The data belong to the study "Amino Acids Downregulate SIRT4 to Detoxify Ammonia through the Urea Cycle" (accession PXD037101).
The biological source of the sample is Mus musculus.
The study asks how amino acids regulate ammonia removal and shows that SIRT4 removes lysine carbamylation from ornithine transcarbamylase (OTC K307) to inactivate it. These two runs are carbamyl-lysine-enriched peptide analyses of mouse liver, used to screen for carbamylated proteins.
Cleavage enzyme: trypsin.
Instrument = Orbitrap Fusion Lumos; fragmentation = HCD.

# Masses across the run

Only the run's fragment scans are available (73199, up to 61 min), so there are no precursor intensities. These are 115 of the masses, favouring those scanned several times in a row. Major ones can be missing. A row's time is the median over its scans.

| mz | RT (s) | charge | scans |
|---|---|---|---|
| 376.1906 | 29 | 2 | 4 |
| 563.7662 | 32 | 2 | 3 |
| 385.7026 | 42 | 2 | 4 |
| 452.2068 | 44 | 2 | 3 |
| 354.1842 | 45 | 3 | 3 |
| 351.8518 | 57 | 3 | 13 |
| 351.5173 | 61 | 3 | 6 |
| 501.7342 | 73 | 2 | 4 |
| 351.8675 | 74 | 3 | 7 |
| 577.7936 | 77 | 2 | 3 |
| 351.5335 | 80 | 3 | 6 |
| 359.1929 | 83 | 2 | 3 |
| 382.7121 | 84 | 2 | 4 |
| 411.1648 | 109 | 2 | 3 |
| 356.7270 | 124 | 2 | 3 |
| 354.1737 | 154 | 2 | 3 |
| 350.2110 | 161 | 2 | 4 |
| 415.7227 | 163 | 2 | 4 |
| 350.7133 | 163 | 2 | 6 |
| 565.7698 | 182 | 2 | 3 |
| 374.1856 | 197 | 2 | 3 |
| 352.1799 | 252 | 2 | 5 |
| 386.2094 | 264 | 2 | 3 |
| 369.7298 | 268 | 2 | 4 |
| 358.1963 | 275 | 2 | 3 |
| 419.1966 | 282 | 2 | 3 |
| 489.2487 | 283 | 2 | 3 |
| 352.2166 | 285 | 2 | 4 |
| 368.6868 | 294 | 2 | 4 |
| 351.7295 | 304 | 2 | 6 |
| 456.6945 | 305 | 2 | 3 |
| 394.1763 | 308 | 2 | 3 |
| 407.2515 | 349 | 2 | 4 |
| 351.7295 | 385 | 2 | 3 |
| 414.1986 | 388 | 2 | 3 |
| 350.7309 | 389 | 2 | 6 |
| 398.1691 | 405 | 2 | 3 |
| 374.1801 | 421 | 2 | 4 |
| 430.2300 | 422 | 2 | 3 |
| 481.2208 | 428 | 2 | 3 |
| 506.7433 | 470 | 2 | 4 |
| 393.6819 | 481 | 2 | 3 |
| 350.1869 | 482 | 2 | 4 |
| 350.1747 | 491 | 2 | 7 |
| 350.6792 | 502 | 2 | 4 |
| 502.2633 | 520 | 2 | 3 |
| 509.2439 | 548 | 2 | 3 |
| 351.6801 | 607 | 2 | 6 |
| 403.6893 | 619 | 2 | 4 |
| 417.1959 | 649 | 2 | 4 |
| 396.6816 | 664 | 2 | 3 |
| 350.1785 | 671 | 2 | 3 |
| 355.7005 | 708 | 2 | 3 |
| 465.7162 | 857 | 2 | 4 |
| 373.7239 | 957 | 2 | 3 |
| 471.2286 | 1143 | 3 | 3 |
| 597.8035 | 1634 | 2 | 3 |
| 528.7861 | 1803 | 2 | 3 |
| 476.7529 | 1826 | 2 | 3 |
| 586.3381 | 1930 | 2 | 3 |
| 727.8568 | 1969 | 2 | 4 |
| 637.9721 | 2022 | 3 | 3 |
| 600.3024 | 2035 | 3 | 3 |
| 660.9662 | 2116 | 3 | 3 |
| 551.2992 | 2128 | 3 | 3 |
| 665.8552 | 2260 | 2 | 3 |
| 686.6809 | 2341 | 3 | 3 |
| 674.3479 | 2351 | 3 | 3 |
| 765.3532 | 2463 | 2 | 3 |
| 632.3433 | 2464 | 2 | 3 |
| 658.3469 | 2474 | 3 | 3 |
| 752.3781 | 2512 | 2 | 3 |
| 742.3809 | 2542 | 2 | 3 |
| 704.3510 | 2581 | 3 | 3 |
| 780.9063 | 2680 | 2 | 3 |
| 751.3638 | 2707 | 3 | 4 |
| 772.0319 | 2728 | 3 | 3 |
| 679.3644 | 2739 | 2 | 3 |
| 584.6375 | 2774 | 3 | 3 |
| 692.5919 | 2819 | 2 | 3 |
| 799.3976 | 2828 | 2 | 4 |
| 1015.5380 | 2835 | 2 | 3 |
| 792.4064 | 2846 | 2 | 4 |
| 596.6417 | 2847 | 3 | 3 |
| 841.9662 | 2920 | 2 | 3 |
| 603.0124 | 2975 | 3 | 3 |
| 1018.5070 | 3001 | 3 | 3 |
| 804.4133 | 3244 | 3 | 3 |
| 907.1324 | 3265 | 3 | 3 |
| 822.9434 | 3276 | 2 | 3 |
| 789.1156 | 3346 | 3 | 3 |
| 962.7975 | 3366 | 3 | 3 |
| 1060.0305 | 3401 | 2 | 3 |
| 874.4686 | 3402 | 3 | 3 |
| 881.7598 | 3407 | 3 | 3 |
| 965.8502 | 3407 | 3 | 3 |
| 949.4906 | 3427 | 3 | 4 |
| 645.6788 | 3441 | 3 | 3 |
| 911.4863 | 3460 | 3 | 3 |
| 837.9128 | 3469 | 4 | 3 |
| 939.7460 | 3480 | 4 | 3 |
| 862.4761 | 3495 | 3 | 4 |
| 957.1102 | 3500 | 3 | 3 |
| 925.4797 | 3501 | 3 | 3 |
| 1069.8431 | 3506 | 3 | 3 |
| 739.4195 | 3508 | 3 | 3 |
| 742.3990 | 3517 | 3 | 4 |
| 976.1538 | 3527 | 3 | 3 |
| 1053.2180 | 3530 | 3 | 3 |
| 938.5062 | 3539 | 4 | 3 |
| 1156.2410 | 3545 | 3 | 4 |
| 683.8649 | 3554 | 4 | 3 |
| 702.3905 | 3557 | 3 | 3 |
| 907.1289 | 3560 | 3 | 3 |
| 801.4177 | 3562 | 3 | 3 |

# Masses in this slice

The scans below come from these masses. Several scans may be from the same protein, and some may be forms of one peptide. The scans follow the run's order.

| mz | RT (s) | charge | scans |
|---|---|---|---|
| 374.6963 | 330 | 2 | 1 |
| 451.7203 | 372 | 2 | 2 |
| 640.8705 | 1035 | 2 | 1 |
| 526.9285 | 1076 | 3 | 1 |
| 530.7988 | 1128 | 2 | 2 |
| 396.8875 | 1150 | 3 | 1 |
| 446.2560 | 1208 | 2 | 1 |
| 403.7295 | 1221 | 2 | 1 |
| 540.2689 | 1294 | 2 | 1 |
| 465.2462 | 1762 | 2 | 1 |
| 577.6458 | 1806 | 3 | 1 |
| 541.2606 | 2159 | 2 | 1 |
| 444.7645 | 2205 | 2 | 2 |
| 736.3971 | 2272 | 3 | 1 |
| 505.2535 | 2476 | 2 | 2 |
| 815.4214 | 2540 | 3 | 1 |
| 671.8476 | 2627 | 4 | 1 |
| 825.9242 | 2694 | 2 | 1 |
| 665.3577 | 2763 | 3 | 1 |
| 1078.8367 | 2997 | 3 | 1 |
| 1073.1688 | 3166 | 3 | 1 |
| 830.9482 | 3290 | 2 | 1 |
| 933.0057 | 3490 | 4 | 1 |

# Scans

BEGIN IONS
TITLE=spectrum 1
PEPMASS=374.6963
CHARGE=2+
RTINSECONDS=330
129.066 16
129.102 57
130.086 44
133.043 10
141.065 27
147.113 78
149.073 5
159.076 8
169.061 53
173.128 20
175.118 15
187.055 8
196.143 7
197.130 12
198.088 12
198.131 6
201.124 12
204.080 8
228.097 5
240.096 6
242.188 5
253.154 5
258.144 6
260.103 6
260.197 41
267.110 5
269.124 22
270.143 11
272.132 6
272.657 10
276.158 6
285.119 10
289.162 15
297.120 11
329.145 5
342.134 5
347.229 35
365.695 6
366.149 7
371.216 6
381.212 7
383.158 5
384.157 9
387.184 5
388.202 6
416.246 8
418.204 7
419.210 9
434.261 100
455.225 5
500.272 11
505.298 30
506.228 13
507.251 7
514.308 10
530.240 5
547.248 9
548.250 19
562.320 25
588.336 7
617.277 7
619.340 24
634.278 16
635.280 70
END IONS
Proposed peptide: EGGASSLK 0.99
Assignments:
129.066	int GA
129.102	y1-H2O
130.086	y1-NH3
147.113	y1
159.076	a2
169.061	b2-H2O
173.128	int SL-CO
201.124	int SL
242.188	y2-H2O
253.154	y5++
260.197	y2
272.657	y6-H2O++
297.120	b4-H2O
347.229	y3
416.246	y4-H2O
434.261	y4
505.298	y5
562.320	y6
619.340	y7

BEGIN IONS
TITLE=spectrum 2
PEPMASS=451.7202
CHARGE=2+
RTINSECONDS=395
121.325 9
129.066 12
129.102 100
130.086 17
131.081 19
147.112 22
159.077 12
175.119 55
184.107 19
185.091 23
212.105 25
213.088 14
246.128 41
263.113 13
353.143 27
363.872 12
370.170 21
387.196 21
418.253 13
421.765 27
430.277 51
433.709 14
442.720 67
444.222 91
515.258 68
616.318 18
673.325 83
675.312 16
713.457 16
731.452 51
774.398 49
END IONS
Proposed peptide: QTGTAGPDR 0.99
Assignments:
129.066	int AG
131.081	int TG-CO
159.077	int TG
175.119	y1
212.105	b2-H2O
213.088	b2-NH3
370.170	b4-H2O
387.196	y3
442.720	precursor-H2O++
444.222	y4
515.258	y5
673.325	y7

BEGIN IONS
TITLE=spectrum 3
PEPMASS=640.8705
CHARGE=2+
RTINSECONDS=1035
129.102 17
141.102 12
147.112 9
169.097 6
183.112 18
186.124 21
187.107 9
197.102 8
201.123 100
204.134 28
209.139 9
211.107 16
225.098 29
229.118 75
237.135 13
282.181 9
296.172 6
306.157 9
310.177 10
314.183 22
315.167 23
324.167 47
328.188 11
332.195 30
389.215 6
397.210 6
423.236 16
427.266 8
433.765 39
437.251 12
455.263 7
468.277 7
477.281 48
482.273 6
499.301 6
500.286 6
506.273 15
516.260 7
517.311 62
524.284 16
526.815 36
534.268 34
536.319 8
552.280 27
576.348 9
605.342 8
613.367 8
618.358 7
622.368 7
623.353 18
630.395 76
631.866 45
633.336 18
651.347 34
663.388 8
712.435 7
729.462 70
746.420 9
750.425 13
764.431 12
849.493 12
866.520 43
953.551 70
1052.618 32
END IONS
Proposed peptide: EVVSHVIK(cam)QGK 0.75; or none of these 0.25
Assignments:
129.102	y1-H2O
147.112	y1
186.124	y2-H2O
187.107	y2-NH3
197.102	int SH-CO
201.123	a2
204.134	y2
209.139	int HV-CO
211.107	b2-H2O
225.098	int SH
229.118	b2
237.135	int HV
306.157	int VSH-H2O
310.177	b3-H2O
314.183	y3-H2O
315.167	y3-NH3
324.167	int VSH
328.188	b3
332.195	y3
397.210	b4-H2O
423.236	int VVSH
427.266	int IK(cam)Q
433.765	y7++
437.251	int SHVI
468.277	y8-H2O++
477.281	y8++
499.301	y4-H2O
500.286	y4-NH3
517.311	y4
524.284	a5
526.815	y9++
534.268	b5-H2O
552.280	b5
576.348	y10++
613.367	y5-NH3
623.353	a6
630.395	y5
631.866	precursor-H2O++
633.336	b6-H2O
651.347	b6
712.435	y6-NH3
729.462	y6
746.420	b7-H2O
764.431	b7
849.493	y7-NH3
866.520	y7
953.551	y8
1052.618	y9

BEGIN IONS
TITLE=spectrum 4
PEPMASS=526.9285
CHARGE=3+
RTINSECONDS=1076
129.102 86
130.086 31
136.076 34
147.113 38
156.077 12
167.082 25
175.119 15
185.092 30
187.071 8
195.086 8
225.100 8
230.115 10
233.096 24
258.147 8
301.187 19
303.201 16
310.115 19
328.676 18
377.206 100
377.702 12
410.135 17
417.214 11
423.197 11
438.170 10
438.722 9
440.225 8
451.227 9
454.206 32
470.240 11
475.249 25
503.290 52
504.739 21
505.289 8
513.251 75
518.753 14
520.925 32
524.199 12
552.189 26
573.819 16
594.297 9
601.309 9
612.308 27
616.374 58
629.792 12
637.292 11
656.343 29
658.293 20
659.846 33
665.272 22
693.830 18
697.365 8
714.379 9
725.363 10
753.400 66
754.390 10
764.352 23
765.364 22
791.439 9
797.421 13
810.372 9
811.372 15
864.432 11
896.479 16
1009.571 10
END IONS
Proposed peptide: EMGDHLVK(cam)HGDGVK 0.90
Assignments:
129.102	y1-H2O
130.086	y1-NH3
147.113	y1
233.096	a2
303.201	y3
310.115	int GDH
423.197	int GDHL
475.249	y5
505.289	y9++
520.925	precursor-H2O+++
552.189	b5-H2O
573.819	y10++
594.297	y6-H2O
612.308	y6
658.293	b12-H2O++
659.846	y12++
665.272	b6-H2O
725.363	y13++
797.421	y7
896.479	y8
1009.571	y9

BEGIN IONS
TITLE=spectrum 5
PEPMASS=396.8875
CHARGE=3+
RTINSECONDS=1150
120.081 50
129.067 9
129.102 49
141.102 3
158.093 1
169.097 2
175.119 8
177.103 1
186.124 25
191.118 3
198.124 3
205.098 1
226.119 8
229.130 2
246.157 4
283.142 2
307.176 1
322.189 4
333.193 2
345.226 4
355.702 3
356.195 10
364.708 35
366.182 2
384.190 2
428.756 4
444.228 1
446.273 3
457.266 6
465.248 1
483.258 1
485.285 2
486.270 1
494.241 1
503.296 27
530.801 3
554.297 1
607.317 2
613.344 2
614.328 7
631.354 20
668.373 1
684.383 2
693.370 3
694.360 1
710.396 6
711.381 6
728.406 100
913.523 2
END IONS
Proposed peptide: GAFGKPQGTVAR 0.99
Assignments:
120.081	immonium F
129.067	b2
158.093	y1-NH3
175.119	y1
177.103	int FG-CO
186.124	int GK
198.124	int PQ-CO
205.098	int FG
226.119	int PQ
229.130	y2-NH3
246.157	y2
283.142	int PQG
307.176	y6-H2O++
333.193	int FGK
345.226	y3
355.702	y7-H2O++
356.195	y7-NH3++
364.708	y7++
384.190	int PQGT
428.756	y8++
444.228	b5-NH3
446.273	y4
457.266	y9++
483.258	int PQGTV
485.285	y5-H2O
486.270	y5-NH3
503.296	y5
530.801	y10++
554.297	int PQGTVA
613.344	y6-H2O
614.328	y6-NH3
631.354	y6
710.396	y7-H2O
711.381	y7-NH3
728.406	y7
913.523	y9

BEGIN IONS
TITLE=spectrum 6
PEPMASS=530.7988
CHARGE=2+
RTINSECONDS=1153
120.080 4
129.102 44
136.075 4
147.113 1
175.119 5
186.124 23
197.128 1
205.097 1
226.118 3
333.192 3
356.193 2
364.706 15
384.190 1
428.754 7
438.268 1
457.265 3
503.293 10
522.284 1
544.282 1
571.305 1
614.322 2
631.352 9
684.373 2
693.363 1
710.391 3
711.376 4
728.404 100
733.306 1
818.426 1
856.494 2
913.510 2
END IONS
Compared with scan 5, this peptide measures about 128.06 Da lighter. The peaks in common include that scan's y1, y5, y6, y7, y7++, y8++ and y9++.
Proposed peptide: FGKPQGTVAR 0.99
Assignments:
120.080	immonium F
175.119	y1
186.124	int GK
205.097	b2
226.118	int PQ
333.192	b3
356.193	y7-NH3++
364.706	y7++
384.190	int PQGT
428.754	y8++
457.265	y9++
503.293	y5
522.284	precursor-NH3++
614.322	y6-NH3
631.352	y6
710.391	y7-H2O
711.376	y7-NH3
728.404	y7
856.494	y8

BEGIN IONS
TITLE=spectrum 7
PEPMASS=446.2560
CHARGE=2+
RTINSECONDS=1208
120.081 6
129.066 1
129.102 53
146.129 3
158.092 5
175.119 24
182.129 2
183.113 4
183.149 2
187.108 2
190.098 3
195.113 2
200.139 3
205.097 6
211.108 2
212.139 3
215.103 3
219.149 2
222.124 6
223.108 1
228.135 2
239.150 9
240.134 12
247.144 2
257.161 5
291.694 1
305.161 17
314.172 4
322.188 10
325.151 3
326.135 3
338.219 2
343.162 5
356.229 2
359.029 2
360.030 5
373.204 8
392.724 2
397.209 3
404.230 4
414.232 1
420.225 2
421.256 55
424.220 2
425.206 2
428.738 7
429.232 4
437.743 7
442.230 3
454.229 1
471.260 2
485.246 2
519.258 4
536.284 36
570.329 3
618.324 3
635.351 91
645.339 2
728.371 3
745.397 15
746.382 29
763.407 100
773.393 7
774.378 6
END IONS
Proposed peptide: KQVDVFR 0.99
Assignments:
120.081	immonium F
158.092	y1-NH3
175.119	y1
187.108	int VD-CO
200.139	int QV-CO
215.103	int VD
219.149	int VF-CO
228.135	int QV
239.150	b2-H2O
240.134	b2-NH3
247.144	int VF
257.161	b2
305.161	y2-NH3
314.172	int VDV
322.188	y2
338.219	b3-H2O
343.162	int QVD
356.229	b3
373.204	y6-H2O++
404.230	y3-NH3
421.256	y3
437.743	precursor-NH3++
442.230	int QVDV
454.229	b4-NH3
471.260	b4
519.258	y4-NH3
536.284	y4
570.329	b5
618.324	y5-NH3
635.351	y5
745.397	y6-H2O
746.382	y6-NH3
763.407	y6

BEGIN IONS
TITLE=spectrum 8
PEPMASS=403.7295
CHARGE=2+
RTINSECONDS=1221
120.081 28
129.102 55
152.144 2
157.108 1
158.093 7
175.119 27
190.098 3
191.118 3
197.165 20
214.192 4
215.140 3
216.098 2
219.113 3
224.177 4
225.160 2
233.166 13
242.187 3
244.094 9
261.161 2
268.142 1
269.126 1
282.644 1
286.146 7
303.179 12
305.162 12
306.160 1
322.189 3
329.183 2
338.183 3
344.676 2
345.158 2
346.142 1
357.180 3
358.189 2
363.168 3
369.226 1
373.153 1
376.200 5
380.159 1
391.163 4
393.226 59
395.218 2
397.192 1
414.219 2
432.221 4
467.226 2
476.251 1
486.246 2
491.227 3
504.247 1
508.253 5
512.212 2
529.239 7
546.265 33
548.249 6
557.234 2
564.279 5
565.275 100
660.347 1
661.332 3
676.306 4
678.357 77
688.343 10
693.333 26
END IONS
Proposed peptide: KIGDAFR 0.99
Assignments:
120.081	immonium F
157.108	y1-H2O
158.093	y1-NH3
175.119	y1
191.118	int AF-CO
214.192	a2
219.113	int AF
224.177	b2-H2O
225.160	b2-NH3
242.187	b2
244.094	int GDA
305.162	y2-NH3
322.189	y2
357.180	int IGDA
376.200	y3-NH3
391.163	int GDAF
393.226	y3
395.218	precursor-NH3++
491.227	y4-NH3
508.253	y4
548.249	y5-NH3
565.275	y5
660.347	y6-H2O
661.332	y6-NH3
678.357	y6

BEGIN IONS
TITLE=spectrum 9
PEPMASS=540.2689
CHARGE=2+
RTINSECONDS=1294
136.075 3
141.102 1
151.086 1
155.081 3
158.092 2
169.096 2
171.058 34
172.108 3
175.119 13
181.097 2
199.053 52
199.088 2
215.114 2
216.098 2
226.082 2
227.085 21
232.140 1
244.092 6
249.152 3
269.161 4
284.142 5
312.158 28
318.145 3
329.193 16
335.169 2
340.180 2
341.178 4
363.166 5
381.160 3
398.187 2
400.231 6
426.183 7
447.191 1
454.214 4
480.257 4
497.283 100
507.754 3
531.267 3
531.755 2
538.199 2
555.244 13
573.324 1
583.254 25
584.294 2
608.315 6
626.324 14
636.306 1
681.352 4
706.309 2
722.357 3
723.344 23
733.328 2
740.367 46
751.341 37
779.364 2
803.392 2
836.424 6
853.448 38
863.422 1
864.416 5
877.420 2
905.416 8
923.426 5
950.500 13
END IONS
Proposed peptide: no reliable match

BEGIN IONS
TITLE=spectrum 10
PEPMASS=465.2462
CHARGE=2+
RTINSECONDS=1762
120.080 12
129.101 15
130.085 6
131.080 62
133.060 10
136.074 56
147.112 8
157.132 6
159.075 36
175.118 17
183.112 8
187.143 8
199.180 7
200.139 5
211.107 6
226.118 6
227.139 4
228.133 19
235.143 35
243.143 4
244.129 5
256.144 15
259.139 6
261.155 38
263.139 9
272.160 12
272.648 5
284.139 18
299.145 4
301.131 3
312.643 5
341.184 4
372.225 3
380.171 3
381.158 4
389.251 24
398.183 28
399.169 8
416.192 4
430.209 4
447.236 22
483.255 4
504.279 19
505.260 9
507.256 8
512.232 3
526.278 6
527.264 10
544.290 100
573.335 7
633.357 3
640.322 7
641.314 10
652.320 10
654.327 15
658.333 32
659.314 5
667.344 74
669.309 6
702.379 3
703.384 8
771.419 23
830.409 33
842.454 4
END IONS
Proposed peptide: SALNPWNK 0.99
Assignments:
129.101	y1-H2O
130.085	y1-NH3
131.080	a2
147.112	y1
159.075	b2
200.139	int LN-CO
228.133	int LN
243.143	y2-H2O
244.129	y2-NH3
256.144	int PW-CO
261.155	y2
272.160	b3
272.648	y4++
284.139	int PW
301.131	int WN
398.183	int NPW
430.209	y3-NH3
447.236	y3
483.255	b5
526.278	y4-H2O
527.264	y4-NH3
544.290	y4
641.314	y5-NH3
652.320	b6-NH3
658.333	y5
771.419	y6
842.454	y7

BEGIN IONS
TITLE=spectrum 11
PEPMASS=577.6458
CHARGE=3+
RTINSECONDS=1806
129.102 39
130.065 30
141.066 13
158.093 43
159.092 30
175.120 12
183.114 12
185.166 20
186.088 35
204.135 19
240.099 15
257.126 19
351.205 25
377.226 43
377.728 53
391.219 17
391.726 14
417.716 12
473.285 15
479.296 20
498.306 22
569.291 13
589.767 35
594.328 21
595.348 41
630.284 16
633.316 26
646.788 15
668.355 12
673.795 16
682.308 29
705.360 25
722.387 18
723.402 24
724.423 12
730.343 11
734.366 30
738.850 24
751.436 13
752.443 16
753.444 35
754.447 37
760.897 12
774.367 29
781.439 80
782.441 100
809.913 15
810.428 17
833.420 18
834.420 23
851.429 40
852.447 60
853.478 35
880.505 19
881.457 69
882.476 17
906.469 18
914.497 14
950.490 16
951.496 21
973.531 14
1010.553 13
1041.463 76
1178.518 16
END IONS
Proposed peptide: IVREPWVEQDKFGK 0.99
Assignments:
129.102	y1-H2O
159.092	immonium W
185.166	a2
204.135	y2
351.205	y3
391.219	b6++
479.296	y4
498.306	b4
594.328	y5
705.360	y6-NH3
722.387	y6
753.444	a6
781.439	b6
833.420	y7-H2O
851.429	y7
880.505	b7
950.490	y8

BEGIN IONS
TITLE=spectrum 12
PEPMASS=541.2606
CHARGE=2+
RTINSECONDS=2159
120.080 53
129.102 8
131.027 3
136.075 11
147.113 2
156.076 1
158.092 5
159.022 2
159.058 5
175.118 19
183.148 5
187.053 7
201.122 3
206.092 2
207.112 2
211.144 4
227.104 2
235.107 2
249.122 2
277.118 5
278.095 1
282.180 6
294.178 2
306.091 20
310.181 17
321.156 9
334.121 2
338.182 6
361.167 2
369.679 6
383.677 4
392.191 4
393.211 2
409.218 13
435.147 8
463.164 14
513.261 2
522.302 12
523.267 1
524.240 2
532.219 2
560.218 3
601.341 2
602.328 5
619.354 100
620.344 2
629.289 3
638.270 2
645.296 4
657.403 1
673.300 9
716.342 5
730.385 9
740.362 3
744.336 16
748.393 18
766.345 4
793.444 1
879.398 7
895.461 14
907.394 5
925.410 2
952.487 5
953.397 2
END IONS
Proposed peptide: not identified

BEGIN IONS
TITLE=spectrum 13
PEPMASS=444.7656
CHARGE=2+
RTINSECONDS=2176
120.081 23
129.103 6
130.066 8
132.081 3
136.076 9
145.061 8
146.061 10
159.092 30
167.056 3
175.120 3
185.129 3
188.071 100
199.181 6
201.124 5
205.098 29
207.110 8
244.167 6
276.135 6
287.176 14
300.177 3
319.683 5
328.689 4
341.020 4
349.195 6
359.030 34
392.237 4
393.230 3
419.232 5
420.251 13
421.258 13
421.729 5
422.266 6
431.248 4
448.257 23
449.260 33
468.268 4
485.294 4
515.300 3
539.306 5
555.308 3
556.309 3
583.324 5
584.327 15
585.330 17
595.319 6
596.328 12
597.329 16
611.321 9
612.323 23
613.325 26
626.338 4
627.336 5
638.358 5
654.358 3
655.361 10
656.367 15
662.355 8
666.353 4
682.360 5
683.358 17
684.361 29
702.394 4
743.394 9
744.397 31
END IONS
Proposed peptide: LIALEMAK 0.60; or none of these 0.40
Assignments:
129.103	y1-H2O
199.181	a2
201.124	y2-NH3
349.195	y3
662.355	y6

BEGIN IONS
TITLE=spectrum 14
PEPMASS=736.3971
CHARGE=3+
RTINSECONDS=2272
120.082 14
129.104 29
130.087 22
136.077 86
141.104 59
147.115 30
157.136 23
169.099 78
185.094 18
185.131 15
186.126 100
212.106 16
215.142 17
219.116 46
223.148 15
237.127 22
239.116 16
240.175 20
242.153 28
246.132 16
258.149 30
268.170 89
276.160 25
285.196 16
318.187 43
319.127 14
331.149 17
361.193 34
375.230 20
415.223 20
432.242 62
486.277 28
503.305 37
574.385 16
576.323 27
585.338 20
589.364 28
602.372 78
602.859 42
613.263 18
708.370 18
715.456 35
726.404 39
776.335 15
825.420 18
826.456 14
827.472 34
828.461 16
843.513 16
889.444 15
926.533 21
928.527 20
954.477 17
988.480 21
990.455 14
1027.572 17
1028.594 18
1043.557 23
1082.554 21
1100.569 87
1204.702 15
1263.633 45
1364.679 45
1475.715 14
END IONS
Proposed peptide: VK(cam)FAVLQTYGDTTHTLVEK 0.60; or (cam)-VKFAVLQTYGDTTHTLVEK 0.10; or none of these 0.30
Assignments (best match):
120.082	immonium F
129.104	y1-H2O
130.087	y1-NH3
136.077	immonium Y
147.115	y1
215.142	int TL
219.116	int FA
239.116	int TH
242.153	int LQ
258.149	y2-H2O
268.170	b2-NH3
276.160	y2
285.196	b2
318.187	int FAV
375.230	y3
486.277	b4-NH3
503.305	b4
585.338	b5-NH3
589.364	y5
602.372	b5
715.456	b6
827.472	y7
843.513	b7
928.527	y8
1043.557	y9
1082.554	y10-H2O
1100.569	y10
1263.633	y11
1364.679	y12
1475.715	y13-NH3

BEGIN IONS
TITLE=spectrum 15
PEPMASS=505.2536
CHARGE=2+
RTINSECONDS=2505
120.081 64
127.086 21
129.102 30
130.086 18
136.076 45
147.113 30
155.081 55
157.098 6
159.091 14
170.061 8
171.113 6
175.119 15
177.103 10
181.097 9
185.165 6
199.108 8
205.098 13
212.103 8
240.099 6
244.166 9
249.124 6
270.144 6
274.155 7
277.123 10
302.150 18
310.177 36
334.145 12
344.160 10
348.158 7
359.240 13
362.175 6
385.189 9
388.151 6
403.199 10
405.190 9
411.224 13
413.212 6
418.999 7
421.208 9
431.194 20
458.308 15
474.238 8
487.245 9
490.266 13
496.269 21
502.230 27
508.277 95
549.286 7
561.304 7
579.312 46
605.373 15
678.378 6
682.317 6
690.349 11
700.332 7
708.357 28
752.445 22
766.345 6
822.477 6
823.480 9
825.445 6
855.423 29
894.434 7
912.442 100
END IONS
Proposed peptide: PGFEAPTYK 0.99
Assignments:
120.081	immonium F
127.086	a2
129.102	y1-H2O
130.086	y1-NH3
136.076	immonium Y
147.113	y1
155.081	b2
171.113	int PT-CO
177.103	int GF-CO
181.097	int PT-H2O
199.108	int PT
205.098	int GF
270.144	int APT
274.155	a3
302.150	b3
310.177	y2
348.158	int FEA
403.199	a4
411.224	y3
431.194	b4
474.238	a5
490.266	y4-H2O
502.230	b5
508.277	y4
561.304	y5-H2O
579.312	y5
682.317	b7-H2O
690.349	y6-H2O
700.332	b7
708.357	y6
855.423	y7
894.434	y8-H2O
912.442	y8

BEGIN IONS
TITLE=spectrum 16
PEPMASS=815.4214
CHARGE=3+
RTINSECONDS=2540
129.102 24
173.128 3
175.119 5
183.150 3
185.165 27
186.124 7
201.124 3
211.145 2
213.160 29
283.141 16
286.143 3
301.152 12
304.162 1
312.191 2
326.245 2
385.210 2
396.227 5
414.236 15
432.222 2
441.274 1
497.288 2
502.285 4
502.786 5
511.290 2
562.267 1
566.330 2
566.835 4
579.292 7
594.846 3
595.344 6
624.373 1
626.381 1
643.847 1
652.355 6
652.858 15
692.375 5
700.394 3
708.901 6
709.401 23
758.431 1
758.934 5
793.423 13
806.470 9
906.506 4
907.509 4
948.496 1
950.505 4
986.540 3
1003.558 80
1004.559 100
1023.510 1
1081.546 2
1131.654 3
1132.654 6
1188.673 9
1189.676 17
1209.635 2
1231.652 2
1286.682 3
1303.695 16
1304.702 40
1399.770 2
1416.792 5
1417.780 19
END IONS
Proposed peptide: SIVVTNYEESIKMPINEPAPGR 0.90
Assignments:
173.128	a2
175.119	y1
201.124	b2
497.288	y5
652.858	y12-H2O++
950.505	y9
1023.510	y18++
1081.546	y10
1209.635	y11

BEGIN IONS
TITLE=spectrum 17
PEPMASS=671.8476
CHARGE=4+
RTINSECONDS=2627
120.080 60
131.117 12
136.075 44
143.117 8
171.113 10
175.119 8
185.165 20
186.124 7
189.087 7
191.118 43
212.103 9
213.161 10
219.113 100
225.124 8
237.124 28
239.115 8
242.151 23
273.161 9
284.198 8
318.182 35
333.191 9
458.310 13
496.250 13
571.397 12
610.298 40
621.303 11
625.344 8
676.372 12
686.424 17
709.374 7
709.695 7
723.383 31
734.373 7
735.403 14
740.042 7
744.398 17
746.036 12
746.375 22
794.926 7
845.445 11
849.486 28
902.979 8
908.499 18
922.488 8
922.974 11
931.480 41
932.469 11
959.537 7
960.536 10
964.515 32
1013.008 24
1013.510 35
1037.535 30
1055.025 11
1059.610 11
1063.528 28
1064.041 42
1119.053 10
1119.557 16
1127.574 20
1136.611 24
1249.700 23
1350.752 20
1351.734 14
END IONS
Proposed peptide: FAVLQTYGDTTHTLVEK(cam)INYTGR 0.90
Assignments:
120.080	immonium F
136.075	immonium Y
143.117	int AV-CO
171.113	int AV
175.119	y1
185.165	int VL-CO
191.118	a2
213.161	int VL
219.113	b2
239.115	int TH
242.151	int LQ
284.198	int AVL
318.182	b3
333.191	y3
496.250	y4
610.298	y5
625.344	y10++
723.383	y6
735.403	y12-H2O++
744.398	y12++
794.926	y13++
845.445	y14++
902.979	y15++
908.499	y7
922.974	y16-NH3++
931.480	y16++
1013.008	y17++
1013.510	y17++ iso1
1037.535	y8
1055.025	y18-NH3++
1063.528	y18++
1119.053	y19-NH3++
1119.557	y9-NH3
1127.574	y19++
1136.611	y9
1249.700	y10
1350.752	y11

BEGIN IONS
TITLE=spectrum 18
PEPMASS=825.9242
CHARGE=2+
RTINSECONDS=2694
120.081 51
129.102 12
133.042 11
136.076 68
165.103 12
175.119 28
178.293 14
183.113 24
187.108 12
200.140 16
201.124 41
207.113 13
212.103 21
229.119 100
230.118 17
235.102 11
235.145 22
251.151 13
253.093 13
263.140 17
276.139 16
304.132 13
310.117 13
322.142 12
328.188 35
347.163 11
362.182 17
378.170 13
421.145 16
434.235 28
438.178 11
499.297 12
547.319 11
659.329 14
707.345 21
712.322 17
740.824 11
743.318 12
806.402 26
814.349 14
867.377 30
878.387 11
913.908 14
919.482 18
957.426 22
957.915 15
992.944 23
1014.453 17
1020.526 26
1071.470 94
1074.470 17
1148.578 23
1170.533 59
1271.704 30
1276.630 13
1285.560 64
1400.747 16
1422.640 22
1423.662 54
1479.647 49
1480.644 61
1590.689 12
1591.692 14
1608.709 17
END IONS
Proposed peptide: QVFQQTLFC(cam)PGGLR 0.90
Assignments:
120.081	immonium F
133.042	immonium C(cam)
175.119	y1
200.140	a2
499.297	y5
659.329	y6
806.402	y7
919.482	y8
1020.526	y9
1148.578	y10
1276.630	y11
Likely interfering peptide: LDVYASAFQGHDVGFC(cam)C(cam)LGTTR, 3+, precursor 825.38. Ions: b2 229.119, b3 328.188, y4 434.235, y5 547.319, y6 707.345, y7 867.377, y8 1014.453, y9 1071.470, y10 1170.533, y11 1285.560, y13 1479.647

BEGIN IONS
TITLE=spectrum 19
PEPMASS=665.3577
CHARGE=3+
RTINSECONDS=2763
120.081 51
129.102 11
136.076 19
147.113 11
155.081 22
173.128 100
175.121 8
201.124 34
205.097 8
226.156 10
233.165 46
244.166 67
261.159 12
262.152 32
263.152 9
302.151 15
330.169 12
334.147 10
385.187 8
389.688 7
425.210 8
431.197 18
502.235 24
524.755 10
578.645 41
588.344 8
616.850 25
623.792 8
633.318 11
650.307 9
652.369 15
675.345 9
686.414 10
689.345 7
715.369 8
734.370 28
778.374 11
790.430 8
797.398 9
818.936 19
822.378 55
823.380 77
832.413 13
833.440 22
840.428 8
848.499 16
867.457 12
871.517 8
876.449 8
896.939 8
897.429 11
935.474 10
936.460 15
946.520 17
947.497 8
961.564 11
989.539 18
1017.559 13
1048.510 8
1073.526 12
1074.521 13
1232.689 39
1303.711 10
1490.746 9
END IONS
Proposed peptide: FLPGFEAPTYK(cam)DTLLPK 0.75; or none of these 0.25
Assignments:
120.081	immonium F
129.102	y1-H2O
136.076	immonium Y
147.113	y1
226.156	y2-H2O
233.165	a2
244.166	y2
261.159	b2
302.151	int PGF
330.169	int DTL
578.645	y15+++
616.850	y10++
652.369	y11++
686.414	y6
790.430	y13++
818.936	y14++
867.457	y15++
871.517	y7
1017.559	y8-NH3
1232.689	y10
1303.711	y11

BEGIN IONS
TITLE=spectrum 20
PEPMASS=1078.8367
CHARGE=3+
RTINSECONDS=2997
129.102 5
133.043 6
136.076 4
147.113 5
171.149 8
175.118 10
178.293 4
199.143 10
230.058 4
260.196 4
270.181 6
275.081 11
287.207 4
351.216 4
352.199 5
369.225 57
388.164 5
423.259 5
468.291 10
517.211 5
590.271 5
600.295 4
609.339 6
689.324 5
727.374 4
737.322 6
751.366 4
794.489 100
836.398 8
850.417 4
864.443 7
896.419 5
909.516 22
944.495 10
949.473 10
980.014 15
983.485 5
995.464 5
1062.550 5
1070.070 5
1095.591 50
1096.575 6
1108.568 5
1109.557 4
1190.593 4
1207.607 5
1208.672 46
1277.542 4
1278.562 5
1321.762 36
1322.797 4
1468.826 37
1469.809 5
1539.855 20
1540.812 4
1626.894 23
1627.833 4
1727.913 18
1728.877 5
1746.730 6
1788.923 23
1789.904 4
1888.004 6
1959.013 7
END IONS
Proposed peptide: C(cam)NLEIIDHIVGNQPDQEM(ox)QSASEWYLK as its M+1 isotope 0.80; or C(cam)NLEIIDHIVGNQP(ox)DQEMQSASEWYLK as its M+1 isotope 0.05; or none of these 0.15
Assignments (best match):
129.102	y1-H2O
133.043	a1
136.076	immonium Y
147.113	y1
260.196	y2
275.081	b2
388.164	b3
423.259	y3
517.211	b4
609.339	y4
983.485	y8
995.464	b8
1190.593	b10-NH3
1207.607	b10

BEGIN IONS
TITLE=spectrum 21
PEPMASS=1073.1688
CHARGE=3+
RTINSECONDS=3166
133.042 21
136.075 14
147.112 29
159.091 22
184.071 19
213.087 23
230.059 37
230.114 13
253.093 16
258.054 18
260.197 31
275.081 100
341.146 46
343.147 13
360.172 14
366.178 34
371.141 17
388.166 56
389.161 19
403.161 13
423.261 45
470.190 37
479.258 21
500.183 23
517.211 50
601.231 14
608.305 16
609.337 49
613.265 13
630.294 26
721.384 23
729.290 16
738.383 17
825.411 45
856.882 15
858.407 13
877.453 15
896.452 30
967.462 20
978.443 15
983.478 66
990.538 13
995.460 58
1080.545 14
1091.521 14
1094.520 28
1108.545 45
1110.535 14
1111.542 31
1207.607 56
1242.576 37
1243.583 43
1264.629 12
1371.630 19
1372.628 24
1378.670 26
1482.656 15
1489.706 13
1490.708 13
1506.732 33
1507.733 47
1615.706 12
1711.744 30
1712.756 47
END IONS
Proposed peptide: C(cam)NLEIIDHIVGNQPDQEMQSASEWYLK 0.99
Assignments:
133.042	a1
136.075	immonium Y
147.112	y1
159.091	immonium W
213.087	int PD
253.093	int DH
258.054	b2-NH3
260.197	y2
275.081	b2
341.146	int QPD
360.172	a3
366.178	int IDH
371.141	b3-NH3
388.166	b3
403.161	int SEW
423.261	y3
470.190	int PDQE
479.258	int IIDH
500.183	b4-NH3
517.211	b4
601.231	int PDQEM
609.337	y4
613.265	b5-NH3
630.294	b5
729.290	int PDQEMQ
738.383	y5
825.411	y6
858.407	b7
896.452	y7
967.462	a8
978.443	b8-NH3
983.478	y8
995.460	b8
1080.545	a9
1091.521	b9-NH3
1094.520	y9-NH3
1108.545	b9
1111.542	y9
1207.607	b10
1242.576	y10
1243.583	y10 iso1
1264.629	b11
1371.630	y11
1372.628	y11 iso1
1378.670	b12
1482.656	y12-NH3
1489.706	b13-NH3
1490.708	b13-NH3 iso1
1506.732	b13
1507.733	b13 iso1
1711.744	y14
1712.756	y14 iso1

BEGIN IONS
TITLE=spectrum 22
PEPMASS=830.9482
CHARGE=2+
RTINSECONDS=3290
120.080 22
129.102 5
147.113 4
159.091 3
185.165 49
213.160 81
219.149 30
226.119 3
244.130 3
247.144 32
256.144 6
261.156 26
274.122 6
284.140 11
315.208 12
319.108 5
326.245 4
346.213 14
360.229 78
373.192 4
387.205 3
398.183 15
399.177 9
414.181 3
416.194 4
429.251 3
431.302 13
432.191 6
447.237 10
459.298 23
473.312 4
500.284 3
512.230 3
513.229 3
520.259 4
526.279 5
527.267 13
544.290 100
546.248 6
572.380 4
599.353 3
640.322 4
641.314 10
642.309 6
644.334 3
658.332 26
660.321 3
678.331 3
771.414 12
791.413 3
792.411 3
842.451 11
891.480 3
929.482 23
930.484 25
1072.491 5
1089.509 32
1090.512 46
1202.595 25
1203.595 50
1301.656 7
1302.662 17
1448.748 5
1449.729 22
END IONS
Against scan 10, this peptide measures about 731.40 Da heavier. Recurring here: scan 10's y1, y2, y3, y4, y5, y6 and y7.
Proposed peptide: IVFVLC(cam)SALNPWNK 0.99
Assignments:
120.080	immonium F
129.102	y1-H2O
147.113	y1
159.091	immonium W
185.165	a2
213.160	b2
219.149	int VF-CO
244.130	y2-NH3
247.144	int VF
256.144	int PW-CO
261.156	y2
274.122	int LC(cam)
284.140	int PW
319.108	int C(cam)SA
346.213	int VFV
360.229	b3
373.192	int VLC(cam)
398.183	int NPW
431.302	a4
432.191	int LC(cam)SA
447.237	y3
459.298	b4
520.259	int FVLC(cam)
526.279	y4-H2O
527.267	y4-NH3
544.290	y4
572.380	b5
641.314	y5-NH3
658.332	y5
771.414	y6
842.451	y7
929.482	y8
930.484	y8 iso1
1072.491	y9-NH3
1089.509	y9
1202.595	y10
1301.656	y11
1448.748	y12

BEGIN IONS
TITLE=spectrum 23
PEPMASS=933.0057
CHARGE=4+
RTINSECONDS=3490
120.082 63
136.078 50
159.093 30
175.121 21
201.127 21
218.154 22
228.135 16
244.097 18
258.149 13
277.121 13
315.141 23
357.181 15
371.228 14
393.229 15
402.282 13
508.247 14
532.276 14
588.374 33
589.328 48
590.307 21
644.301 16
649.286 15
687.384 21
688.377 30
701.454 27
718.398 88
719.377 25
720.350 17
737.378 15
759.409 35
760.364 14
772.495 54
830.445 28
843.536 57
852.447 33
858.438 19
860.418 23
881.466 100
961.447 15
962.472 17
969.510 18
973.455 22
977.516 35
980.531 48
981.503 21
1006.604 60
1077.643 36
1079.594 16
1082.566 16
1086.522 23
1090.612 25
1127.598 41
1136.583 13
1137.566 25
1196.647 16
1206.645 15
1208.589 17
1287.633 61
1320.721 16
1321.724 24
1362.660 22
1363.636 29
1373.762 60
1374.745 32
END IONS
Proposed peptide: SLLELGGNNAIIAFEDADLSLVVPSVLFAAVGTAGQR as its M+1 isotope 0.90
Assignments:
120.082	immonium F
175.121	y1
201.127	b2
228.135	int LGG
357.181	int ELGG
532.276	y5
687.384	y14++
688.377	y7
759.409	y8
830.445	y9
969.510	b10
977.516	y10
1082.566	b11
1090.612	y11
1373.762	y14

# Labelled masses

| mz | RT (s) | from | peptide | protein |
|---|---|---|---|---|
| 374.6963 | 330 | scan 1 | EGGASSLK | Irf3 |
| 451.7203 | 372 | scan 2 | QTGTAGPDR | Thyn1 |
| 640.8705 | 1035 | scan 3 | EVVSHVIK(cam)QGK (uncertain) | Hpd, if the peptide is right |
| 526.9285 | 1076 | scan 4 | EMGDHLVK(cam)HGDGVK | Hpd |
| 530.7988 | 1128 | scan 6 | FGKPQGTVAR | Rpl10 (or a close relative) |
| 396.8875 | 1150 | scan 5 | GAFGKPQGTVAR | Rpl10 (or a close relative) |
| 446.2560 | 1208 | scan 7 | KQVDVFR | Psme2 |
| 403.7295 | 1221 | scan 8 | KIGDAFR | Aldh7a1 |
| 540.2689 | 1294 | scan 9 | unassigned | - |
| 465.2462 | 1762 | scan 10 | SALNPWNK | Hpd |
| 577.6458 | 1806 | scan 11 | IVREPWVEQDKFGK | Hpd |
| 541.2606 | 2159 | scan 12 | unassigned | - |
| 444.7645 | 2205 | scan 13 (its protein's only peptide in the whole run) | LIALEMAK (uncertain) | Etnk2, if the peptide is right (rests on one peptide) |
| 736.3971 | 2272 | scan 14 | VK(cam)FAVLQTYGDTTHTLVEK (uncertain) | Hpd, if the peptide is right |
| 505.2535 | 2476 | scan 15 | PGFEAPTYK | Hpd |
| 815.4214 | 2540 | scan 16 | SIVVTNYEESIKMPINEPAPGR | Hpd |
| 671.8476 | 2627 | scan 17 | FAVLQTYGDTTHTLVEK(cam)INYTGR | Hpd |
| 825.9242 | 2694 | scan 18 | QVFQQTLFC(cam)PGGLR | Irf3 |
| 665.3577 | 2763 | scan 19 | FLPGFEAPTYK(cam)DTLLPK (uncertain) | Hpd, if the peptide is right |
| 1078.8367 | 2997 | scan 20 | C(cam)NLEIIDHIVGNQPDQEM(ox)QSASEWYLK as its M+1 isotope (site uncertain) | Hpd |
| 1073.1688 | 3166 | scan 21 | C(cam)NLEIIDHIVGNQPDQEMQSASEWYLK | Hpd |
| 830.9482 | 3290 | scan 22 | IVFVLC(cam)SALNPWNK | Hpd |
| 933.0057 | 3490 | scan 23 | SLLELGGNNAIIAFEDADLSLVVPSVLFAAVGTAGQR as its M+1 isotope | Aldh7a1 |

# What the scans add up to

- Scans 1 and 18: 2 peptides of Interferon regulatory factor 3 (Irf3, P70671). These scans cover residues 208-221 and 374-381 of its 419 residues.
- Scans 4, 10, 11, 15, 16, 17, 20, 21 and 22: 8 peptides of 4-hydroxyphenylpyruvate dioxygenase (Hpd, P49429). These scans cover residues 67-94, 117-130, 133-155, 158-166, 176-202 and 226-247 of its 393 residues. Scans 3, 14 and 19 may belong here too.
- Scans 5 and 6: 2 peptides of Large ribosomal subunit protein uL16 (Rpl10, Q6ZWV3). These scans cover residues 117-128 of its 214 residues. Each could also come from a close relative.
- Scans 8 and 23: 2 peptides of Alpha-aminoadipic semialdehyde dehydrogenase (Aldh7a1, Q9DBF1). These scans cover residues 116-122 and 293-329 of its 539 residues.